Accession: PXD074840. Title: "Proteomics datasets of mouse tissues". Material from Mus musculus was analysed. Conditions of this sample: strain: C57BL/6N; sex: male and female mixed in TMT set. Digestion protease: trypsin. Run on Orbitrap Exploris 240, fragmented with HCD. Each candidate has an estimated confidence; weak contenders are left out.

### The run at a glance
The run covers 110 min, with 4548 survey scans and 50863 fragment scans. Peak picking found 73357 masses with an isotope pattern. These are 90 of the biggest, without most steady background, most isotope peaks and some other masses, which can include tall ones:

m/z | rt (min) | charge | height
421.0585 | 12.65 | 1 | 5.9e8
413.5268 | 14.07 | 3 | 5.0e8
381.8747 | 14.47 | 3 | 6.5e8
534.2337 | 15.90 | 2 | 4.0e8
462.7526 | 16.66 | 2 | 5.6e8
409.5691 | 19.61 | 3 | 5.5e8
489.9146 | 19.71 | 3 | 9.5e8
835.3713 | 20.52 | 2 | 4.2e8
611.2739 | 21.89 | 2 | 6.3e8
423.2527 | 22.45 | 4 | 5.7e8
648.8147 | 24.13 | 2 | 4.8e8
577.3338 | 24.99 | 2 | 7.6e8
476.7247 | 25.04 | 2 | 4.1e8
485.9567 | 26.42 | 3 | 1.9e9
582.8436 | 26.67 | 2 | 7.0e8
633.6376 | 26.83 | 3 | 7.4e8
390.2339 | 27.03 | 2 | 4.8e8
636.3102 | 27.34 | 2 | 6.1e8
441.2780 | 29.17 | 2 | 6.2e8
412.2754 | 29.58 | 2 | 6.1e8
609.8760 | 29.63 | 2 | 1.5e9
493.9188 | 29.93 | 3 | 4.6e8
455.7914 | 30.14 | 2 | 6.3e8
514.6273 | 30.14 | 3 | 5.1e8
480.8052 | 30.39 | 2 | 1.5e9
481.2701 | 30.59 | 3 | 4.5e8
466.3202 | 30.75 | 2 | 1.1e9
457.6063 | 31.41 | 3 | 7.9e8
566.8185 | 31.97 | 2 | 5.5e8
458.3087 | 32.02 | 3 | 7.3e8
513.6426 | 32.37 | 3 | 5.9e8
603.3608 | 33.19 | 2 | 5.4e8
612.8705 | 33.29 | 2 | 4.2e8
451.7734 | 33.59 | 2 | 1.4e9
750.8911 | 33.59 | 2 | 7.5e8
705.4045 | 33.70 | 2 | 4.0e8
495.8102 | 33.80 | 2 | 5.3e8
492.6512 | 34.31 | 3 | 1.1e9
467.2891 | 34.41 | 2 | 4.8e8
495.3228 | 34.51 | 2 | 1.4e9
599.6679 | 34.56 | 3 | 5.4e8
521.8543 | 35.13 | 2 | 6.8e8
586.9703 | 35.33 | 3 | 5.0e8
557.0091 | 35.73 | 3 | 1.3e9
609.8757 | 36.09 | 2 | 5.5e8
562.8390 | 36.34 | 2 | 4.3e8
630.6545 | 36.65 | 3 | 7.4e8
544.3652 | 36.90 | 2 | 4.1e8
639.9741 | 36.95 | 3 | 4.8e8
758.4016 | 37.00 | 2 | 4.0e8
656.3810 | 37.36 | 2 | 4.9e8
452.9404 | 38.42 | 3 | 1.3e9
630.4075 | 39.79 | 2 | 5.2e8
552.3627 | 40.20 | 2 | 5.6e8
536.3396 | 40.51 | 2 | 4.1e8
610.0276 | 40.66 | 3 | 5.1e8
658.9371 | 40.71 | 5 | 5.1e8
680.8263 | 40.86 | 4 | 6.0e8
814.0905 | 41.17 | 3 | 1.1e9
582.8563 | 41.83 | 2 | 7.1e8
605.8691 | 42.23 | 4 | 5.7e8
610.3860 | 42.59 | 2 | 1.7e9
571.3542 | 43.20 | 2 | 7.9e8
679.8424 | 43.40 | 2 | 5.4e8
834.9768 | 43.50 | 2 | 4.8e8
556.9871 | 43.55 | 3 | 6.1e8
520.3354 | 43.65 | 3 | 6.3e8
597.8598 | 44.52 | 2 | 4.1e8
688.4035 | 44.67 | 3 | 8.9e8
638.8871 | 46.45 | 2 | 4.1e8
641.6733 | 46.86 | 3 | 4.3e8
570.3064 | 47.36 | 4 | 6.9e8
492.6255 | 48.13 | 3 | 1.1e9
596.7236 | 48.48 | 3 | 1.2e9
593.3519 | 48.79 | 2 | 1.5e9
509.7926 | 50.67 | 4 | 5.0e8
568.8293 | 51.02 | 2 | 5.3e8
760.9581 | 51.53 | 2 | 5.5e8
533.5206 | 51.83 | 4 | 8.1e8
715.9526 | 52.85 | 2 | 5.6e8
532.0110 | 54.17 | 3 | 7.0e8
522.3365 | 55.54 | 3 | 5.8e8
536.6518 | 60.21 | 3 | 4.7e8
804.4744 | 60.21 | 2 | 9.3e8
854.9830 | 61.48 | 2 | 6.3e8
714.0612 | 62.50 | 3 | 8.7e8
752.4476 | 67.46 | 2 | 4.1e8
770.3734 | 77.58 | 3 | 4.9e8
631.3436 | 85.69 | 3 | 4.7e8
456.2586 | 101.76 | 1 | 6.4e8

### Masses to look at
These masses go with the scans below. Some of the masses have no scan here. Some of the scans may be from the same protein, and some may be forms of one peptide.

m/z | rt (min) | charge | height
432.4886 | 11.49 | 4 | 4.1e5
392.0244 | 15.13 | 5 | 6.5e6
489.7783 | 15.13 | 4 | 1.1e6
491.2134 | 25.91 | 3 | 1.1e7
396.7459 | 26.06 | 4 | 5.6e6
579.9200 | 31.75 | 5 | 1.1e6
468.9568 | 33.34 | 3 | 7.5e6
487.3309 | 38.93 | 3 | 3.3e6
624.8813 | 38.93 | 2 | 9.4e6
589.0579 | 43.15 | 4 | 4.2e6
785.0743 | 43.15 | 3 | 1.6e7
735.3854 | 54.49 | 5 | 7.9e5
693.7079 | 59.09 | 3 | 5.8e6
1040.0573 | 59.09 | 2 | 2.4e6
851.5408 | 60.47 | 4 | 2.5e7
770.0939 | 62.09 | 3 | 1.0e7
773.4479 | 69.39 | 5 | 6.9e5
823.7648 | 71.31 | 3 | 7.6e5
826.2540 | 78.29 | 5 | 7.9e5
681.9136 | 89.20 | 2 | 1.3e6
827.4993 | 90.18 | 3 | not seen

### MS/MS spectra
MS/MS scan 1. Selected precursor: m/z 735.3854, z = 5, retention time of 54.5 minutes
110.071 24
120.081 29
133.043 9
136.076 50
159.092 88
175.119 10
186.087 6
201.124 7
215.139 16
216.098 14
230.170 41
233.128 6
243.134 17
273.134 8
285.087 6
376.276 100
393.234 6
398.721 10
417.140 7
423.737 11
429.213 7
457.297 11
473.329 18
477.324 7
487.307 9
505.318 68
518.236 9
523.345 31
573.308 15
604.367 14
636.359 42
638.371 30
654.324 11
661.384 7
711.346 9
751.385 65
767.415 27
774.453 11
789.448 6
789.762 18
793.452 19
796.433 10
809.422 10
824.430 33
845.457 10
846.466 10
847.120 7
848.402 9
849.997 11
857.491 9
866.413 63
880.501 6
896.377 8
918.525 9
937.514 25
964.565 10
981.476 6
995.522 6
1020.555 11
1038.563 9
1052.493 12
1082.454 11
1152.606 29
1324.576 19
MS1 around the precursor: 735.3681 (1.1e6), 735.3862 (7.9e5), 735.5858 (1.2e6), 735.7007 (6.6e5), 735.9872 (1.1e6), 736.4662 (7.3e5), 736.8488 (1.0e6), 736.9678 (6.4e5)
Putative peptide: (+229.16)-GIGFGQGAGC(+57.02)LSTDTGEHLGLQFQQSPK(+229.16)PAR
Est. probability: 0.90
Not ruled out: none in contention
From: Cysteine and glycine-rich protein 3 (Csrp3, P50462)
Marked peaks: whole tag = 230.170, Imm-F = 120.081, Imm-H = 110.071, y12(2+) = 793.452, b4 = 604.367, b3 = 457.297, y13(2+) = 849.997, b7 = 846.466, y1 = 175.119, y20(3+) = 809.422, y14(2+) = 918.525, Imm-C(cam) = 133.043, y21(3+) = 847.120, b5 = 661.384, b6 = 789.448

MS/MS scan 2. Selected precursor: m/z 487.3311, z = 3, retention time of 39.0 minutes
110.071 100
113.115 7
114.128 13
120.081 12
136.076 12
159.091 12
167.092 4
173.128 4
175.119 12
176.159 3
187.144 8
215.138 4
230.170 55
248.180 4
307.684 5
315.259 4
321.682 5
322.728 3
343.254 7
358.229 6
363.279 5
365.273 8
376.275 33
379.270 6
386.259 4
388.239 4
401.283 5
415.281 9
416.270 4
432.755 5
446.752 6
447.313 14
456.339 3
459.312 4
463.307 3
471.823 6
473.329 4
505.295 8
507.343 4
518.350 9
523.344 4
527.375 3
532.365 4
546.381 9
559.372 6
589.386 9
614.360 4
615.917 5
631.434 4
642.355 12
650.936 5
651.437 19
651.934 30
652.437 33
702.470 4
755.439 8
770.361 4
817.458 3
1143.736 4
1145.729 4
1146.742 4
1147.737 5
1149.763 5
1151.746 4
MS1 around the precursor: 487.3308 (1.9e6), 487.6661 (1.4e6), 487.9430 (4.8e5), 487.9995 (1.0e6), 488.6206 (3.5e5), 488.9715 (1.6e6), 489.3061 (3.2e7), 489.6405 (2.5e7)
Putative peptide: (+229.16)-IK(+229.16)EIAAK(+229.16)
Est. probability: 0.98
Not ruled out: none in contention
From: aldose reductase (Akr1b10, Q8BIV6) (or a close relative)
Marked peaks: whole tag = 230.170, y1 = 376.275, y2 = 447.313, b3(2+) = 415.281, y3 = 518.350, b1 = 343.254, y6(2+) = 559.372, b4(2+) = 471.823, a1 = 315.259, b5(2+) = 507.343, y4 = 631.434, b4-NH3(2+) = 463.307

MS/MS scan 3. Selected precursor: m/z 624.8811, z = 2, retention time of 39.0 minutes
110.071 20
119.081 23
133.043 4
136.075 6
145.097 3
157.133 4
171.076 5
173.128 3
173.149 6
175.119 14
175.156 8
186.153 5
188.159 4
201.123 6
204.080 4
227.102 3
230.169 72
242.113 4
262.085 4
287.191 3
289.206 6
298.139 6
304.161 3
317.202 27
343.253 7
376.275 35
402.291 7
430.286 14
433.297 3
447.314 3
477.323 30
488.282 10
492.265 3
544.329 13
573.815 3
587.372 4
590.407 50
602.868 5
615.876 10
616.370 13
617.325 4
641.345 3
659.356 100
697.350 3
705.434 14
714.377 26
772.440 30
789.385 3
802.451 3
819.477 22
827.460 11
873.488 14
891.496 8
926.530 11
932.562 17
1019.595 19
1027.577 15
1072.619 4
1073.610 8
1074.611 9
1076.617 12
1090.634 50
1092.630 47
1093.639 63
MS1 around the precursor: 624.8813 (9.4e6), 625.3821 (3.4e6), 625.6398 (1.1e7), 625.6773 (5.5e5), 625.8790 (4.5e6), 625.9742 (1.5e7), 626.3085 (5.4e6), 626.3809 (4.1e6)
Putative peptide: (+229.16)-SLNDITK(+229.16)
Est. probability: 0.99
Not ruled out: none in contention
From: ATP synthase peripheral stalk subunit OSCP, mitochondrial (Atp5po, Q9DB20)
Marked peaks: b4 = 659.356, whole tag = 230.169, y3 = 590.407, y1 = 376.275, y2 = 477.323, b5 = 772.440, b1 = 317.202, y5 = 819.477, y6 = 932.562, y4 = 705.434, b2 = 430.286, b6 = 873.488, precursor-NH3(2+) = 616.370, b3 = 544.329, precursor-H2O(2+) = 615.876, a2 = 402.291, a1 = 289.206, y5-NH3 = 802.451, b4-H2O = 641.345

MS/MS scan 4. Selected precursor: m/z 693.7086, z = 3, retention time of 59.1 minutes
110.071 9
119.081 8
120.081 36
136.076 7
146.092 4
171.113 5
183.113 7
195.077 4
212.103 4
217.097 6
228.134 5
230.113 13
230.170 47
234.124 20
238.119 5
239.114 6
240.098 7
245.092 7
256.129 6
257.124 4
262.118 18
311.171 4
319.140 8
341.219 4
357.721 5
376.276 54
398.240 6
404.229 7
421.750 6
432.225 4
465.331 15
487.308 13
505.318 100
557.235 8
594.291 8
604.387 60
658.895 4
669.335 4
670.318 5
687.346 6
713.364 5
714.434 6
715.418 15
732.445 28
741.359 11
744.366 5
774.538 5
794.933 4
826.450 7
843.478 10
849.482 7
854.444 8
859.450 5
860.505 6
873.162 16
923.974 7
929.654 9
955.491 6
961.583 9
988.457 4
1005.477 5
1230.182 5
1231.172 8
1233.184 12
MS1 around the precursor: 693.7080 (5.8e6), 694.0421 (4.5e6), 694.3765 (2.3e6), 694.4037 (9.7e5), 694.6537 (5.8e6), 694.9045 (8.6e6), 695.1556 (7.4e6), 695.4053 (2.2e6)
Putative peptide: NFGPTGIGFGGLTQQVEK(+229.16)
Est. probability: 0.99
Not ruled out: none in contention
From: Cysteine and glycine-rich protein 3 (Csrp3, P50462)
Marked peaks: y2 = 505.318, y3 = 604.387, y1 = 376.276, whole tag = 230.170, Imm-F = 120.081, y4 = 732.445, a2 = 234.124, b2 = 262.118, y4-NH3 = 715.418, TQ internal = 230.113, y2-H2O = 487.308, y5-NH3 = 843.478, b6-NH3 = 557.235, b3 = 319.140, b2-NH3 = 245.092, GPT internal = 256.129, y5 = 860.505, b7 = 687.346, y4-H2O = 714.434, y5-H2O(2+) = 421.750, b7-NH3 = 670.318, GI internal = 171.113, y4-H2O(2+) = 357.721, b11 = 1005.477, QV internal = 228.134, b8 = 744.366, GPT-H2O internal = 238.119, b7-H2O = 669.335, QQ internal = 257.124, TQ-H2O internal = 212.103, b11-NH3 = 988.457

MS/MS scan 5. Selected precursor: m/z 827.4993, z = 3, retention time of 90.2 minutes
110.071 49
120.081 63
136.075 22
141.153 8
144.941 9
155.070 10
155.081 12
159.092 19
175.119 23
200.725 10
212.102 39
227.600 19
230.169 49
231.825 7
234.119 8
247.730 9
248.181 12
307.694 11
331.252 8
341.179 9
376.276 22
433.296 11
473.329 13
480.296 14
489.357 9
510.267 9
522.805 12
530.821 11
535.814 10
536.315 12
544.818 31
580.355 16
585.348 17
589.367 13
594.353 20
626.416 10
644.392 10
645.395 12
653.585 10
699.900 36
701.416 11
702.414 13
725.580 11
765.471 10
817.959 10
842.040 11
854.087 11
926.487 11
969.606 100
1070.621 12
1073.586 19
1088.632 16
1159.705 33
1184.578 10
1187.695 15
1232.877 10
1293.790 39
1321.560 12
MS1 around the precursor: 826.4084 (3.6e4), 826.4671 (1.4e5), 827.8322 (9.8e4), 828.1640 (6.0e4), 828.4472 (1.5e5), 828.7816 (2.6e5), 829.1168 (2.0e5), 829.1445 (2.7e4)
Putative peptide: (+229.16)-LRDPYITVPNLPGILTSLIR
Est. probability: 0.90
Not ruled out: none in contention
From: Sugar transporter SWEET1 (Slc50a1, Q9CXK4)
Marked peaks: y9 = 969.606, whole tag = 230.169, y12 = 1293.790, b10(2+) = 699.900, a8 = 1159.705, b7(2+) = 544.818, y1 = 175.119, Imm-Y = 136.075, b8(2+) = 594.353, b8-H2O(2+) = 585.348, b7 = 1088.632, b8 = 1187.695, y5 = 589.367, b7-H2O(2+) isotope = 536.315, b7-H2O = 1070.621, b3(2+) = 307.694, b7-H2O(2+) = 535.814

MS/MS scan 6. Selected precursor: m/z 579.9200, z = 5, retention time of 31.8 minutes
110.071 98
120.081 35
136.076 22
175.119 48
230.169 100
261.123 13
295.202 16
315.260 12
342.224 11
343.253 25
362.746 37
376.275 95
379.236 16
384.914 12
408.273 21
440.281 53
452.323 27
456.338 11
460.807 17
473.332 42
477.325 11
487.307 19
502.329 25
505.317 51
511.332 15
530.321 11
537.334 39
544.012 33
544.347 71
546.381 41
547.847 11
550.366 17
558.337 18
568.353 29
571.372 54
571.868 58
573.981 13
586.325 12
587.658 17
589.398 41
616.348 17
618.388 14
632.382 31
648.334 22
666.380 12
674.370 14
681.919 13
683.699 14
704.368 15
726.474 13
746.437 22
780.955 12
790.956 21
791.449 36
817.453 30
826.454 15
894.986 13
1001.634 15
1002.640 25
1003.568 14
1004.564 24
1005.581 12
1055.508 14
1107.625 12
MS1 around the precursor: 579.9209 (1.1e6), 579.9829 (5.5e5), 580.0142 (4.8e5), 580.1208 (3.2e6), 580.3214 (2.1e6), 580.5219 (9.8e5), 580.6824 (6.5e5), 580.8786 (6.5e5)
Putative peptide: (+229.16)-HK(+229.16)PVTNQVEC(+57.02)HPYLTQEK(+229.16)
Est. probability: 0.99
Not ruled out: none in contention
From: aldose reductase (Akr1b10, Q8BIV6)
Marked peaks: whole tag = 230.169, Imm-H = 110.071, y1 = 376.275, y2 = 505.317, b2(2+) = 362.746, b7(2+) = 632.382, b10-H2O(2+) = 817.453, b6(2+) = 568.353, b5-H2O(2+) = 502.329, Imm-Y = 136.076, b9(2+) = 746.437, y2-H2O = 487.307, b4(2+) = 460.807, y3-NH3 = 616.348, b6(3+) = 379.236, b10(2+) = 826.454, b5(2+) = 511.332, b13(3+) = 683.699, b11(2+) = 894.986, b8(2+) = 681.919, y7 = 1107.625

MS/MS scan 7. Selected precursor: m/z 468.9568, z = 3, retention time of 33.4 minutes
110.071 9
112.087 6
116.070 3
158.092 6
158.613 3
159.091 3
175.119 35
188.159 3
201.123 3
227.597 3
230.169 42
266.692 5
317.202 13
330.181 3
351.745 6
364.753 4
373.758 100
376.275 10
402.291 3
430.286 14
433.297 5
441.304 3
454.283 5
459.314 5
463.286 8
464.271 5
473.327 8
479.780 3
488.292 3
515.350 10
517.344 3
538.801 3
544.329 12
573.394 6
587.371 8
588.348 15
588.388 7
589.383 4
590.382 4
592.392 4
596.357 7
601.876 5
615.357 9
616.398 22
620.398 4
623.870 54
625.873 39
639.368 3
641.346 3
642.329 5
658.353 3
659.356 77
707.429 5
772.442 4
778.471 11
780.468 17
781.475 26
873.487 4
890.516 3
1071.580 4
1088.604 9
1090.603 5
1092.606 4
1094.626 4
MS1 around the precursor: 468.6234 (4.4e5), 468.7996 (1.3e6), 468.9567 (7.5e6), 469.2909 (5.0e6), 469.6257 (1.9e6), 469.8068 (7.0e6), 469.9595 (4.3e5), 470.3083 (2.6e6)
Against scan 3, the neutral mass is about 156.10 Da heavier. The peaks in common include scan 3's b1, b2, b3, b4, b5 and b6.
Putative peptide: (+229.16)-SLNDITK(+229.16)R
Est. probability: 0.99
Not ruled out: none in contention
From: ATP synthase peripheral stalk subunit OSCP, mitochondrial (Atp5po, Q9DB20)
Marked peaks: y4(2+) = 373.758, b4 = 659.356, whole tag = 230.169, y1 = 175.119, y3-NH3 = 616.398, b2 = 430.286, b1 = 317.202, b3 = 544.329, y2-NH3 = 515.350, precursor-NH3(3+) = 463.286, y1-NH3 = 158.092, Imm-R-NH3 = 112.087, b4-NH3 = 642.329, TK(+229.16) internal = 459.314, y2(2+) = 266.692, b5 = 772.442, y4-H2O(2+) = 364.753, b6 = 873.487, y6(2+) = 488.292, b4-H2O = 641.346, y6-NH3(2+) = 479.780, TK(+229.16)-H2O internal = 441.304, a2 = 402.291

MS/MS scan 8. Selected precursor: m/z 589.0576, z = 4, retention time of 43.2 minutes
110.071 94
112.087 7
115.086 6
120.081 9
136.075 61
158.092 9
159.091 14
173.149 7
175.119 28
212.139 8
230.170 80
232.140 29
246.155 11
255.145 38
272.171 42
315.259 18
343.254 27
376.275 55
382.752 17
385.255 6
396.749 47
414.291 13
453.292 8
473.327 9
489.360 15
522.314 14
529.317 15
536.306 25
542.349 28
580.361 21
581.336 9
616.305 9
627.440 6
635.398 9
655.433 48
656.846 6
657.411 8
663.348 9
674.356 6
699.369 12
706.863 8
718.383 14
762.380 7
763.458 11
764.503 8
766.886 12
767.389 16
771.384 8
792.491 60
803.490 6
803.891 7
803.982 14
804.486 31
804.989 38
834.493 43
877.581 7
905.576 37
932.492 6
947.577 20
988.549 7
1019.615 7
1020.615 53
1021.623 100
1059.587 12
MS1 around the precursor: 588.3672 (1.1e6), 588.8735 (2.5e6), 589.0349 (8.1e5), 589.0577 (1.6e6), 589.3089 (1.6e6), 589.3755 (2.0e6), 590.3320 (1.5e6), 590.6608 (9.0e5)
Putative peptide: (+229.16)-ALDSTTVAAHESEIYC(+57.02)K(+229.16)
Est. probability: 0.98
Not ruled out: none in contention
From: Cysteine and glycine-rich protein 3 (Csrp3, P50462)
Marked peaks: Imm-H = 110.071, whole tag = 230.170, Imm-Y = 136.075, y1 = 376.275, y2 = 536.306, b3 = 529.317, b2 = 414.291, y3 = 699.369, b9 = 1059.587, b11(2+) = 663.348, b13(2+) = 771.384, b12(2+) = 706.863, b8 = 988.549, b13-H2O(2+) = 762.380
Likely interfering peptide: (+229.16)-LAQIHIPR [z=2] - y1 = 175.119, y2 = 272.171, y3 = 385.255, y4 = 522.314, b3 = 542.349, y5 = 635.398, b4 = 655.433, y6 = 763.458, b5 = 792.491, y7 = 834.493, b6 = 905.576

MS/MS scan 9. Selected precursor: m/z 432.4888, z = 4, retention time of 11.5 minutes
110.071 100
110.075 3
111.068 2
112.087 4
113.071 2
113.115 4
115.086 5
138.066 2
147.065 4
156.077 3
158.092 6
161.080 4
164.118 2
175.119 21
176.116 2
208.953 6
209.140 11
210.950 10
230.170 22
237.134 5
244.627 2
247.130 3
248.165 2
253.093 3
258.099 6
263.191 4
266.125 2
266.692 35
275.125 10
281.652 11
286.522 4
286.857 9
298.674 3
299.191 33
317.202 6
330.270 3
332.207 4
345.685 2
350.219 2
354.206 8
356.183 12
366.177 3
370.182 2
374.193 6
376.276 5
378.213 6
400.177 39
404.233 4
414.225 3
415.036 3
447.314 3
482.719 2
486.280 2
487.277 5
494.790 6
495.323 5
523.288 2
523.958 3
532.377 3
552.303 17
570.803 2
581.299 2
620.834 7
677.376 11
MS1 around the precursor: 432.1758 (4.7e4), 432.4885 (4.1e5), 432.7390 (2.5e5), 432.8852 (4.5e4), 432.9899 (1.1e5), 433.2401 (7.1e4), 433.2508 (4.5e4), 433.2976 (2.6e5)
Putative peptide: HHVLHDQNVDK(+229.16)R
Est. probability: 0.99
Not ruled out: none in contention
From: 2-oxoglutarate dehydrogenase complex component E1 (Ogdh, Q60597)
Marked peaks: Imm-H = 110.071, y2(2+) = 266.692, whole tag = 230.170, y1 = 175.119, y7(2+) = 552.303, b3-H2O = 356.183, y9(2+) = 677.376, HV-CO internal = 209.140, b2 = 275.125, y8(2+) = 620.834, b3 = 374.193, y6(2+) = 494.790, y1-NH3 = 158.092, HV internal = 237.134, b4 = 487.277, Imm-R-NH3 = 112.087, LHD internal = 366.177, y8(3+) = 414.225, HD internal = 253.093, y2 = 532.377, y6-NH3(2+) = 486.280, b2(2+) = 138.066, b6(2+) = 370.182, HVL internal = 350.219, b8-NH3(2+) = 482.719

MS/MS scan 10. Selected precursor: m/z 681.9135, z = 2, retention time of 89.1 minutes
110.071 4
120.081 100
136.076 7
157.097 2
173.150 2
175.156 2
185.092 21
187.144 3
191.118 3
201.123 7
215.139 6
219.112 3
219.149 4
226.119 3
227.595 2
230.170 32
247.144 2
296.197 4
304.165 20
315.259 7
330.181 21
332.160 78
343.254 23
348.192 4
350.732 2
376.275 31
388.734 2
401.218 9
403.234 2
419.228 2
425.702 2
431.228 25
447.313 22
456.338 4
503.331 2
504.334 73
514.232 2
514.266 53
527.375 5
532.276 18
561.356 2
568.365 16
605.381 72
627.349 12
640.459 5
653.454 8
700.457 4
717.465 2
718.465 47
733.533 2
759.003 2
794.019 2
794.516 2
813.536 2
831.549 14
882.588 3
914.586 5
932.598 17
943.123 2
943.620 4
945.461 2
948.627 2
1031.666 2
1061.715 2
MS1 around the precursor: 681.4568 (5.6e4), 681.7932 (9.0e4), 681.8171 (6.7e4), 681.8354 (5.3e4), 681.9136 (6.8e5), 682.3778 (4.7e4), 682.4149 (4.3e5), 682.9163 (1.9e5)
Putative peptide: (+42.01)-AAFVTLLTGAK(+229.16)
Est. probability: 0.99
Not ruled out: none in contention
From: aldose reductase (Akr1b10, Q8BIV6)
Marked peaks: Imm-F = 120.081, b3 = 332.160, y3 = 504.334, y4 = 605.381, b5-H2O = 514.266, y5 = 718.465, whole tag = 230.170, y1 = 376.275, b4 = 431.228, y2 = 447.313, b2 = 185.092, FVT-H2O internal = 330.181, a3 = 304.165, b5 = 532.276, y7 = 932.598, y6 = 831.549, b6-H2O = 627.349, VT internal = 201.123, TL internal = 215.139, y7-H2O = 914.586, y5-H2O = 700.457, FVT internal = 348.192, FV-CO internal = 219.149, AF-CO internal = 191.118, AF internal = 219.112, TL-CO internal = 187.144, y5-H2O(2+) = 350.732, FV internal = 247.144, AFVT internal = 419.228, y8 = 1031.666, a4 = 403.234, y6-H2O = 813.536, a2 = 157.097
Likely interfering peptide: (+229.16)-LIALLEVLSQK(+229.16)K(+229.16) [z=3] - b2 = 456.338, b3 = 527.375, b4 = 640.459, y2 = 733.533, b6 = 882.588, y4 = 948.627, y5 = 1061.715

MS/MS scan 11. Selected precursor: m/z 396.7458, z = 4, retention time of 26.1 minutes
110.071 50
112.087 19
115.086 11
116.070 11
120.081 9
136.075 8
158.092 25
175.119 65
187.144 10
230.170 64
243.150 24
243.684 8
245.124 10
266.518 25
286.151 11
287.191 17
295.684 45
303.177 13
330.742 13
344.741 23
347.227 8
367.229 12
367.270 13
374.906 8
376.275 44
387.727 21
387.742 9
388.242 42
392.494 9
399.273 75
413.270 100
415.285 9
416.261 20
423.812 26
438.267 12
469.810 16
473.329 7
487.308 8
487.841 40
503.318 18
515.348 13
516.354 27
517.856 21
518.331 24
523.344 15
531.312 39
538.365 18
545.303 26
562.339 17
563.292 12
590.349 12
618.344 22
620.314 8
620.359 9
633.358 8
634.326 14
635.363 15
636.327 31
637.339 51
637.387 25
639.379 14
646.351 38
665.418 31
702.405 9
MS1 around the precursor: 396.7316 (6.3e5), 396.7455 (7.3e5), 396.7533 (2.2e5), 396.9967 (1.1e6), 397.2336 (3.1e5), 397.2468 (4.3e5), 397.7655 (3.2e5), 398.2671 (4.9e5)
Putative peptide: (+229.16)-K(+229.16)THLTELQR
Est. probability: 0.99
Not ruled out: none in contention
From: 2-oxoglutarate dehydrogenase complex component E1 (Ogdh, Q60597)
Marked peaks: b3(2+) = 413.270, y1 = 175.119, whole tag = 230.170, Imm-H = 110.071, y5 = 646.351, y4 = 545.303, y1-NH3 = 158.092, b2(2+) = 344.741, y3 = 416.261, Imm-R-NH3 = 112.087, b4(2+) = 469.810, y2 = 303.177, y2-NH3 = 286.151, b5(3+) = 347.227

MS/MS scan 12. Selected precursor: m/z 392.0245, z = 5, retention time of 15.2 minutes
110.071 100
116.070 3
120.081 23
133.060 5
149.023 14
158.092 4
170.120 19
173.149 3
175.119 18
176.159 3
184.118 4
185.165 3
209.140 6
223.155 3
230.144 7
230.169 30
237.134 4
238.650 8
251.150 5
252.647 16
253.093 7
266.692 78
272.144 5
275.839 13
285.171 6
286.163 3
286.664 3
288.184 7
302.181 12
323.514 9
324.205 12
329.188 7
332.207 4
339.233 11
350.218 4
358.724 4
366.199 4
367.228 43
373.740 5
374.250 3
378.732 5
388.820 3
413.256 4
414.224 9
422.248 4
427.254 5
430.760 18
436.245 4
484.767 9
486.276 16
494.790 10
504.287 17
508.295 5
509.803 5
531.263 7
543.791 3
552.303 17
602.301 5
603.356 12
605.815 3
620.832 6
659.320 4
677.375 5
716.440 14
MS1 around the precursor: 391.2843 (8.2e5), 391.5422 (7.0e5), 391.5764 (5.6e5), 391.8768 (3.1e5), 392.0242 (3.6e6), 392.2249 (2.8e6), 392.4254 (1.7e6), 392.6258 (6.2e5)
Relative to scan 9, the neutral mass is about 229.16 Da heavier. Recurring here: scan 9's y1, y2(2+), y6(2+), y7(2+), y8(2+), y8(3+) and y9(2+). Moved by the same mass, divided by the ion's charge: scan 9's b2 to 504.287, b2(2+) to 252.647, b3 to 603.356, b4 to 716.440, b6(2+) to 484.767.
Putative peptide: (+229.16)-HHVLHDQNVDK(+229.16)R
Est. probability: 0.99
Not ruled out: none in contention
From: 2-oxoglutarate dehydrogenase complex component E1 (Ogdh, Q60597)
Marked peaks: Imm-H = 110.071, y2(2+) = 266.692, b1 = 367.228, whole tag = 230.169, y1 = 175.119, y5(2+) = 430.760, b2 = 504.287, y7(2+) = 552.303, b2-H2O = 486.276, b2(2+) = 252.647, b4 = 716.440, y3(2+) = 324.205, b3 = 603.356, b3(2+) = 302.181, a1 = 339.233, y6(2+) = 494.790, y8(3+) = 414.224, b6(2+) = 484.767, b6(3+) = 323.514, HD internal = 253.093, y8(2+) = 620.832, b5(3+) = 285.171, HV-CO internal = 209.140, b5(2+) = 427.254, y4(2+) = 373.740, y9(2+) = 677.375, LH internal = 251.150, b4(2+) = 358.724, y1-NH3 = 158.092, b1(2+) = 184.118, HV internal = 237.134, b7(3+) = 366.199, HVL internal = 350.218, y5-NH3(2+) = 422.248, y7-NH3(2+) = 543.791, LH-CO internal = 223.155, b8(2+) = 605.815

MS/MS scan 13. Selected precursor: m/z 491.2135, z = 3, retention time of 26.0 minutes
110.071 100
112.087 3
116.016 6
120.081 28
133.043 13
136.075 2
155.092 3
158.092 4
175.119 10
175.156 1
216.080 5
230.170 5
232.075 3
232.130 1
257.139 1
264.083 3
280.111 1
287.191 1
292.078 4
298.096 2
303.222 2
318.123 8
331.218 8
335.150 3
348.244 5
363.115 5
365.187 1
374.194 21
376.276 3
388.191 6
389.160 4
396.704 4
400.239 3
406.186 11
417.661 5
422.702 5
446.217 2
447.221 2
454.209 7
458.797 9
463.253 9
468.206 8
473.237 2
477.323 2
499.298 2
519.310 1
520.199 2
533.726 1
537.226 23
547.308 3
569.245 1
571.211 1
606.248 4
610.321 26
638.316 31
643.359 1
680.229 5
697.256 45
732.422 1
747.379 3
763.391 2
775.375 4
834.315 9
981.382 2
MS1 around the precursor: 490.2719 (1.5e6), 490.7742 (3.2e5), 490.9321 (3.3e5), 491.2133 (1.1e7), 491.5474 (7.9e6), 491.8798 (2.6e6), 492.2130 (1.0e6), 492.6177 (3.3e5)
Putative peptide: (+229.16)-TC(+57.02)FHC(+57.02)MAC(+57.02)R
Est. probability: 0.99
Not ruled out: none in contention
From: Cysteine and glycine-rich protein 3 (Csrp3, P50462)
Marked peaks: Imm-H = 110.071, y5 = 697.256, b3 = 638.316, Imm-F = 120.081, a3 = 610.321, y4 = 537.226, Imm-C(cam) = 133.043, y3 = 406.186, y1 = 175.119, a2 = 463.253, y6 = 834.315, b1 = 331.218, y2-NH3 = 318.123, b5(2+) = 468.206, b4(2+) = 388.191, C(+57.02)MA internal = 363.115, whole tag = 230.170, y6(2+) = 417.661, y5-NH3 = 680.229, b4 = 775.375, y1-NH3 = 158.092, C(+57.02)M internal = 292.078, y3-NH3 = 389.160, a4 = 747.379, y2 = 335.150, AC(+57.02) internal = 232.075, Imm-R-NH3 = 112.087, C(+57.02)M-CO internal = 264.083, b2-H2O = 473.237, y7 = 981.382, HC(+57.02) internal = 298.096, a1 = 303.222, y4-NH3 = 520.199, b7(2+) = 569.245, b6(2+) = 533.726, y8(2+) = 571.211

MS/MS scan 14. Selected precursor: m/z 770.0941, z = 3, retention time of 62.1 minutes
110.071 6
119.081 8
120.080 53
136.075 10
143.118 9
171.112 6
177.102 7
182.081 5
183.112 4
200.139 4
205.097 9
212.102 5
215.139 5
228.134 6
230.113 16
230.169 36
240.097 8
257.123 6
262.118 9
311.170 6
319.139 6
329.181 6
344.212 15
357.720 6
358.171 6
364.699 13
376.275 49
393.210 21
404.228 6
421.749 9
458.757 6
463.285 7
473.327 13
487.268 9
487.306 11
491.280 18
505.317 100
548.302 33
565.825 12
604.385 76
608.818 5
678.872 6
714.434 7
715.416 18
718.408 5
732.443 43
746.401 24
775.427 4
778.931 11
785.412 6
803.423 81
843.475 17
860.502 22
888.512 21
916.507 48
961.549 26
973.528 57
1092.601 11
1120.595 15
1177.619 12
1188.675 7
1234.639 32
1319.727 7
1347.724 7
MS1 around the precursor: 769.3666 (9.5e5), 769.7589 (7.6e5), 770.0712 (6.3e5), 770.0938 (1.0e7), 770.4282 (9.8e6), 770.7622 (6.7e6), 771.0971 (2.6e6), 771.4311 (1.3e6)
Relative to scan 4, the neutral mass is about 229.16 Da heavier. Recurring here: scan 4's y1, y2, y3, y4 and y5. Moved by the same mass: that scan's b2 to 491.280, b3 to 548.302, b7 to 916.507, b8 to 973.528, b11 to 1234.639.
Putative peptide: (+229.16)-NFGPTGIGFGGLTQQVEK(+229.16)
Est. probability: 0.99
Not ruled out: none in contention
From: Cysteine and glycine-rich protein 3 (Csrp3, P50462)
Marked peaks: y2 = 505.317, b6 = 803.423, y3 = 604.385, b8 = 973.528, Imm-F = 120.080, y1 = 376.275, b7 = 916.507, y4 = 732.443, whole tag = 230.169, b3 = 548.302, b11 = 1234.639, y6 = 961.549, b5 = 746.401, y5 = 860.502, a7 = 888.512, y4-NH3 = 715.416, b2 = 491.280, y5-NH3 = 843.475, TQ internal = 230.113, b9 = 1120.595, b1 = 344.212, b10 = 1177.619, a9 = 1092.601, y2-H2O = 487.306, FG internal = 205.097, y5-H2O(2+) = 421.749, GI-CO internal = 143.118, GFG internal = 262.118, FG-CO internal = 177.102, a12 = 1319.727, y4-H2O = 714.434, y9 = 1188.675, a2 = 463.285, b12 = 1347.724, TQQ internal = 358.171, GFGG internal = 319.139, y4-H2O(2+) = 357.720, QQ internal = 257.123, QV internal = 228.134, GI internal = 171.112, TGIG internal = 329.181, b6-H2O = 785.412, a5 = 718.408, LT internal = 215.139, TQ-H2O internal = 212.102, QV-CO internal = 200.139, a6 = 775.427

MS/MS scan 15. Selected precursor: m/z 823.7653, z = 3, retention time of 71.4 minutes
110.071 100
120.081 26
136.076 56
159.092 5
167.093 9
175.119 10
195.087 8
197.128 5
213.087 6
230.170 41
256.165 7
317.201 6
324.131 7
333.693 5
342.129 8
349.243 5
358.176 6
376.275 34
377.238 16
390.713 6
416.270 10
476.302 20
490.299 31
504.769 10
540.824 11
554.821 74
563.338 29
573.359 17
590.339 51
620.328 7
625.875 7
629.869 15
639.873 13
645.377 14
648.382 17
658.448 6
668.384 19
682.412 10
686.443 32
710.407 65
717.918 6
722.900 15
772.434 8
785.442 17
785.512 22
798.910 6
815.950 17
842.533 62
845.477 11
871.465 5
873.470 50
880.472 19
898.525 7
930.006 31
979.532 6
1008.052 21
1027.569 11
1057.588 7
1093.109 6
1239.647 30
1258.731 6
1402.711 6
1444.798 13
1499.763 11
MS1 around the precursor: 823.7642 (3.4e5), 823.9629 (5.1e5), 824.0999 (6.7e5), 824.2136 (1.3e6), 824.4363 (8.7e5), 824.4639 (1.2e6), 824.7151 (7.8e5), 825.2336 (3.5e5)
Putative peptide: (+229.16)-SVFFYPPYPDEIHGVFAVR
Est. probability: 0.99
Not ruled out: none in contention
From: Arylsulfatase A (Arsa, P50428)
Marked peaks: Imm-H = 110.071, b4 = 710.407, Imm-Y = 136.076, b5 = 873.470, whole tag = 230.170, y11 = 1239.647, b3 = 563.338, Imm-F = 120.081, y7 = 785.442, y6 = 648.382, y13 = 1499.763, y9 = 1027.569, a5 = 845.477, y1 = 175.119, b2 = 416.270, a4 = 682.412, PDE internal = 342.129, y8 = 898.525, y11(2+) = 620.328, y12 = 1402.711, y14(2+) = 798.910, b1 = 317.201, YPP internal = 358.176

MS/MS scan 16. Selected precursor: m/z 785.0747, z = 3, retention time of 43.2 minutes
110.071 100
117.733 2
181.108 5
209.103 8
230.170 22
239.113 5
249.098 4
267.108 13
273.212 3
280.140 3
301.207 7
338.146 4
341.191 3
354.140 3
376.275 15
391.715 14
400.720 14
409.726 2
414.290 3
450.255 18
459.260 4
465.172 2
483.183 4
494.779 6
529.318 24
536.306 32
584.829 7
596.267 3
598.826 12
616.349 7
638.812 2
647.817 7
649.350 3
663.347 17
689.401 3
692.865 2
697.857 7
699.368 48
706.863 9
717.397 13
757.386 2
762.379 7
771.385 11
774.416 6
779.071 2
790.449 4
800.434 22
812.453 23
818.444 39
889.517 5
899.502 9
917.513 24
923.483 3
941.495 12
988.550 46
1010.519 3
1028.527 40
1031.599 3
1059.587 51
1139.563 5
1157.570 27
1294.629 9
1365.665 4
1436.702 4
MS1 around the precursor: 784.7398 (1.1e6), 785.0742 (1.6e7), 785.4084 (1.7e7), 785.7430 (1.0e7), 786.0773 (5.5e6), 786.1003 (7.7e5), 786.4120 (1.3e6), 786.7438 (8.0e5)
The same neutral mass as scan 8, in a different charge state and at about the same time. The peaks in common include that scan's b8, b9, b11(2+), b12(2+), b13(2+), y1, y2 and y3.
Putative peptide: (+229.16)-ALDSTTVAAHESEIYC(+57.02)K(+229.16)
Est. probability: 0.99
Not ruled out: none in contention
From: Cysteine and glycine-rich protein 3 (Csrp3, P50462)
Marked peaks: Imm-H = 110.071, b9 = 1059.587, y3 = 699.368, b8 = 988.550, y6 = 1028.527, b6 = 818.444, y2 = 536.306, y7 = 1157.570, b7 = 917.513, b3 = 529.318, y4 = 812.453, whole tag = 230.170, b6-H2O = 800.434, b11(2+) = 663.347, y1 = 376.275, HE internal = 267.108, b5 = 717.397, y5 = 941.495, b10(2+) = 598.826, b13(2+) = 771.385, b7-H2O = 899.502, y8 = 1294.629, b12(2+) = 706.863, AH internal = 209.103, b13-H2O(2+) = 762.379, b1 = 301.207, b12-H2O(2+) = 697.857, y8(2+) = 647.817, b4 = 616.349, y7-H2O = 1139.563, a7 = 889.517, AH-CO internal = 181.108, HE-CO internal = 239.113, a6 = 790.449, HESE internal = 483.183, y9 = 1365.665, AHE internal = 338.146, HE-H2O internal = 249.098, y10 = 1436.702, b2 = 414.290, a1 = 273.212, HES internal = 354.140, AAH internal = 280.140, y6-H2O = 1010.519, y5-H2O = 923.483, a5 = 689.401, a9 = 1031.599, precursor-H2O(3+) = 779.071, y8-H2O(2+) = 638.812

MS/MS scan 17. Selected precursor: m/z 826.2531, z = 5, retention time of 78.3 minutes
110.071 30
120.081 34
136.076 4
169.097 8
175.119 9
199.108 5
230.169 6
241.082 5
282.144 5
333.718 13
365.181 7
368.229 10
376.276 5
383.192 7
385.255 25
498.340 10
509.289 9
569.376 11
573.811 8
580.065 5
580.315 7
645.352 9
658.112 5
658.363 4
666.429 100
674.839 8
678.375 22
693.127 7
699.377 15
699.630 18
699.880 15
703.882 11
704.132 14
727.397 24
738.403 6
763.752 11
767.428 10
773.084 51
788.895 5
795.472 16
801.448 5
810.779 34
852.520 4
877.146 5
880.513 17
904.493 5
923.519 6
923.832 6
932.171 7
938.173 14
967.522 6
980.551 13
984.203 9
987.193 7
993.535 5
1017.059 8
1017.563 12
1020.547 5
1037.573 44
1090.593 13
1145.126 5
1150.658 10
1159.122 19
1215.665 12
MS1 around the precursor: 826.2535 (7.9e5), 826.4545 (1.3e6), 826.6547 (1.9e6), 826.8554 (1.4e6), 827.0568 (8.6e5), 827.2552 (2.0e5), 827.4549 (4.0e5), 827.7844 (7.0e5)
Putative peptide: (+229.16)-LGFYGLHESDLDK(+229.16)VFHLPTTTFIGGQEPALPLR
Est. probability: 0.99
Not ruled out: none in contention
From: 2-oxoglutarate dehydrogenase complex component E1 (Ogdh, Q60597)
Marked peaks: y6 = 666.429, b16(3+) = 773.084, y10 = 1037.573, Imm-F = 120.081, b17(3+) = 810.779, Imm-H = 110.071, y3 = 385.255, b15(3+) = 727.397, b14(3+) = 678.375, b16(2+) = 1159.122, b6 = 880.513, y7 = 795.472, b15(2+) = 1090.593, y6(2+) = 333.718, y9 = 980.551, b7 = 1017.563, b17(2+) = 1215.665, y5 = 569.376, y3-NH3 = 368.229, b5 = 767.428, y11 = 1150.658, y4 = 498.340, y1 = 175.119, b7(2+) = 509.289, b13(3+) = 645.352, b14(2+) = 1017.059, b8(2+) = 573.811, PA internal = 169.097, b10(2+) = 674.839, whole tag = 230.169, b13(2+) = 967.522, PT internal = 199.108, b12(2+) = 788.895, y10-NH3 = 1020.547, Imm-Y = 136.076, a6 = 852.520

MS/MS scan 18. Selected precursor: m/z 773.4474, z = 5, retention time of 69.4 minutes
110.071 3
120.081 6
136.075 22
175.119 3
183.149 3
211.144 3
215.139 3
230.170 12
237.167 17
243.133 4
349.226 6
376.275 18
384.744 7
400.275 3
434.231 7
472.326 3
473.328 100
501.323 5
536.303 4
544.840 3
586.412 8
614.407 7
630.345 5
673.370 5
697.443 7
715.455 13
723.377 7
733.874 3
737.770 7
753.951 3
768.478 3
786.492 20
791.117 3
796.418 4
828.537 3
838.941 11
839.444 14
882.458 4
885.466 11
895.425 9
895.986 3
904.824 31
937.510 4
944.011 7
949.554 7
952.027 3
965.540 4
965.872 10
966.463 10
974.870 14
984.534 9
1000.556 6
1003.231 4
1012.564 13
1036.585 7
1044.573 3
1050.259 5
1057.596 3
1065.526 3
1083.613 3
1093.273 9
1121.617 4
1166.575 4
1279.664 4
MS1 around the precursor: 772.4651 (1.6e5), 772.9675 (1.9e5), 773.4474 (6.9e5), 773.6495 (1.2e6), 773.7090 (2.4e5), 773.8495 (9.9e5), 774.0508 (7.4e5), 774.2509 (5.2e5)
Putative peptide: (+229.16)-GITITAYSPLGSPDRPSAK(+229.16)PEDPLLLEIPK(+229.16)
Est. probability: 0.99
Not ruled out: none in contention
From: aldose reductase (Akr1b10, Q8BIV6)
Marked peaks: y2 = 473.328, b22(3+) = 904.824, Imm-Y = 136.075, b6 = 786.492, y1 = 376.275, y2(2+) = 237.167, b24(3+) = 974.870, b25(3+) = 1012.564, b5 = 715.455, whole tag = 230.170, b27(3+) = 1093.273, y3 = 586.412, b8 = 1036.585, b5-H2O = 697.443, b4 = 614.407, b7 = 949.554, y4-H2O(2+) = 349.226, b3 = 501.323, b26(3+) = 1050.259, LE internal = 243.133, IT internal = 215.139, PL-CO internal = 183.149, PL internal = 211.144, b2 = 400.275, b19(3+) = 791.117, b6-H2O = 768.478, y5 = 828.537

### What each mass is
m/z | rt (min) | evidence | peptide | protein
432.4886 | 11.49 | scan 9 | HHVLHDQNVDK(+229.16)R | Ogdh
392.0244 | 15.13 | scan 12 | (+229.16)-HHVLHDQNVDK(+229.16)R | Ogdh
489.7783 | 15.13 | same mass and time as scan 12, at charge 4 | (+229.16)-HHVLHDQNVDK(+229.16)R | Ogdh
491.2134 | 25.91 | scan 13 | (+229.16)-TC(+57.02)FHC(+57.02)MAC(+57.02)R | Csrp3
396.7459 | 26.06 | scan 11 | (+229.16)-K(+229.16)THLTELQR | Ogdh
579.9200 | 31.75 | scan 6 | (+229.16)-HK(+229.16)PVTNQVEC(+57.02)HPYLTQEK(+229.16) | Akr1b10
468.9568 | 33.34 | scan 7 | (+229.16)-SLNDITK(+229.16)R | Atp5po
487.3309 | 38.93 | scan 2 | (+229.16)-IK(+229.16)EIAAK(+229.16) | Akr1b10 (or a close relative)
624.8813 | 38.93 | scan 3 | (+229.16)-SLNDITK(+229.16) | Atp5po
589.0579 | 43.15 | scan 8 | (+229.16)-ALDSTTVAAHESEIYC(+57.02)K(+229.16) | Csrp3
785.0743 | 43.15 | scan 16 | (+229.16)-ALDSTTVAAHESEIYC(+57.02)K(+229.16) | Csrp3
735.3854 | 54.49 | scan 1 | (+229.16)-GIGFGQGAGC(+57.02)LSTDTGEHLGLQFQQSPK(+229.16)PAR | Csrp3
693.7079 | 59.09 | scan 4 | NFGPTGIGFGGLTQQVEK(+229.16) | Csrp3
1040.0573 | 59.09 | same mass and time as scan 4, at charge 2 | NFGPTGIGFGGLTQQVEK(+229.16) | Csrp3
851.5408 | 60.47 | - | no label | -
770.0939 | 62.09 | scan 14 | (+229.16)-NFGPTGIGFGGLTQQVEK(+229.16) | Csrp3
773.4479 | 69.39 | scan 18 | (+229.16)-GITITAYSPLGSPDRPSAK(+229.16)PEDPLLLEIPK(+229.16) | Akr1b10
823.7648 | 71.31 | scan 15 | (+229.16)-SVFFYPPYPDEIHGVFAVR | Arsa
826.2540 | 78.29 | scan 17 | (+229.16)-LGFYGLHESDLDK(+229.16)VFHLPTTTFIGGQEPALPLR | Ogdh
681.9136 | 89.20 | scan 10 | (+42.01)-AAFVTLLTGAK(+229.16) | Akr1b10
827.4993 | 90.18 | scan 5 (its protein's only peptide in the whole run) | (+229.16)-LRDPYITVPNLPGILTSLIR | Slc50a1 (rests on one peptide)

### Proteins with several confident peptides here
- Scans 1, 4, 8, 13, 14 and 16: 4 peptides of Cysteine and glycine-rich protein 3 (Csrp3, P50462). These scans cover residues 33-41, 43-59, 70-100 and 175-192 of its 194 residues.
- Scans 2, 6, 10 and 18: 4 peptides of aldose reductase (Akr1b10, Q8BIV6). These scans cover residues 2-12, 178-195 and 204-240 of its 316 residues. 1 of the peptides could also come from a close relative.
- Scans 3 and 7: 2 peptides of ATP synthase peripheral stalk subunit OSCP, mitochondrial (Atp5po, Q9DB20). These scans cover residues 91-98 of its 213 residues.
- Scans 9, 11, 12 and 17: 3 peptides of 2-oxoglutarate dehydrogenase complex component E1 (Ogdh, Q60597). These scans cover residues 172-204, 687-698 and 1000-1008 of its 1023 residues.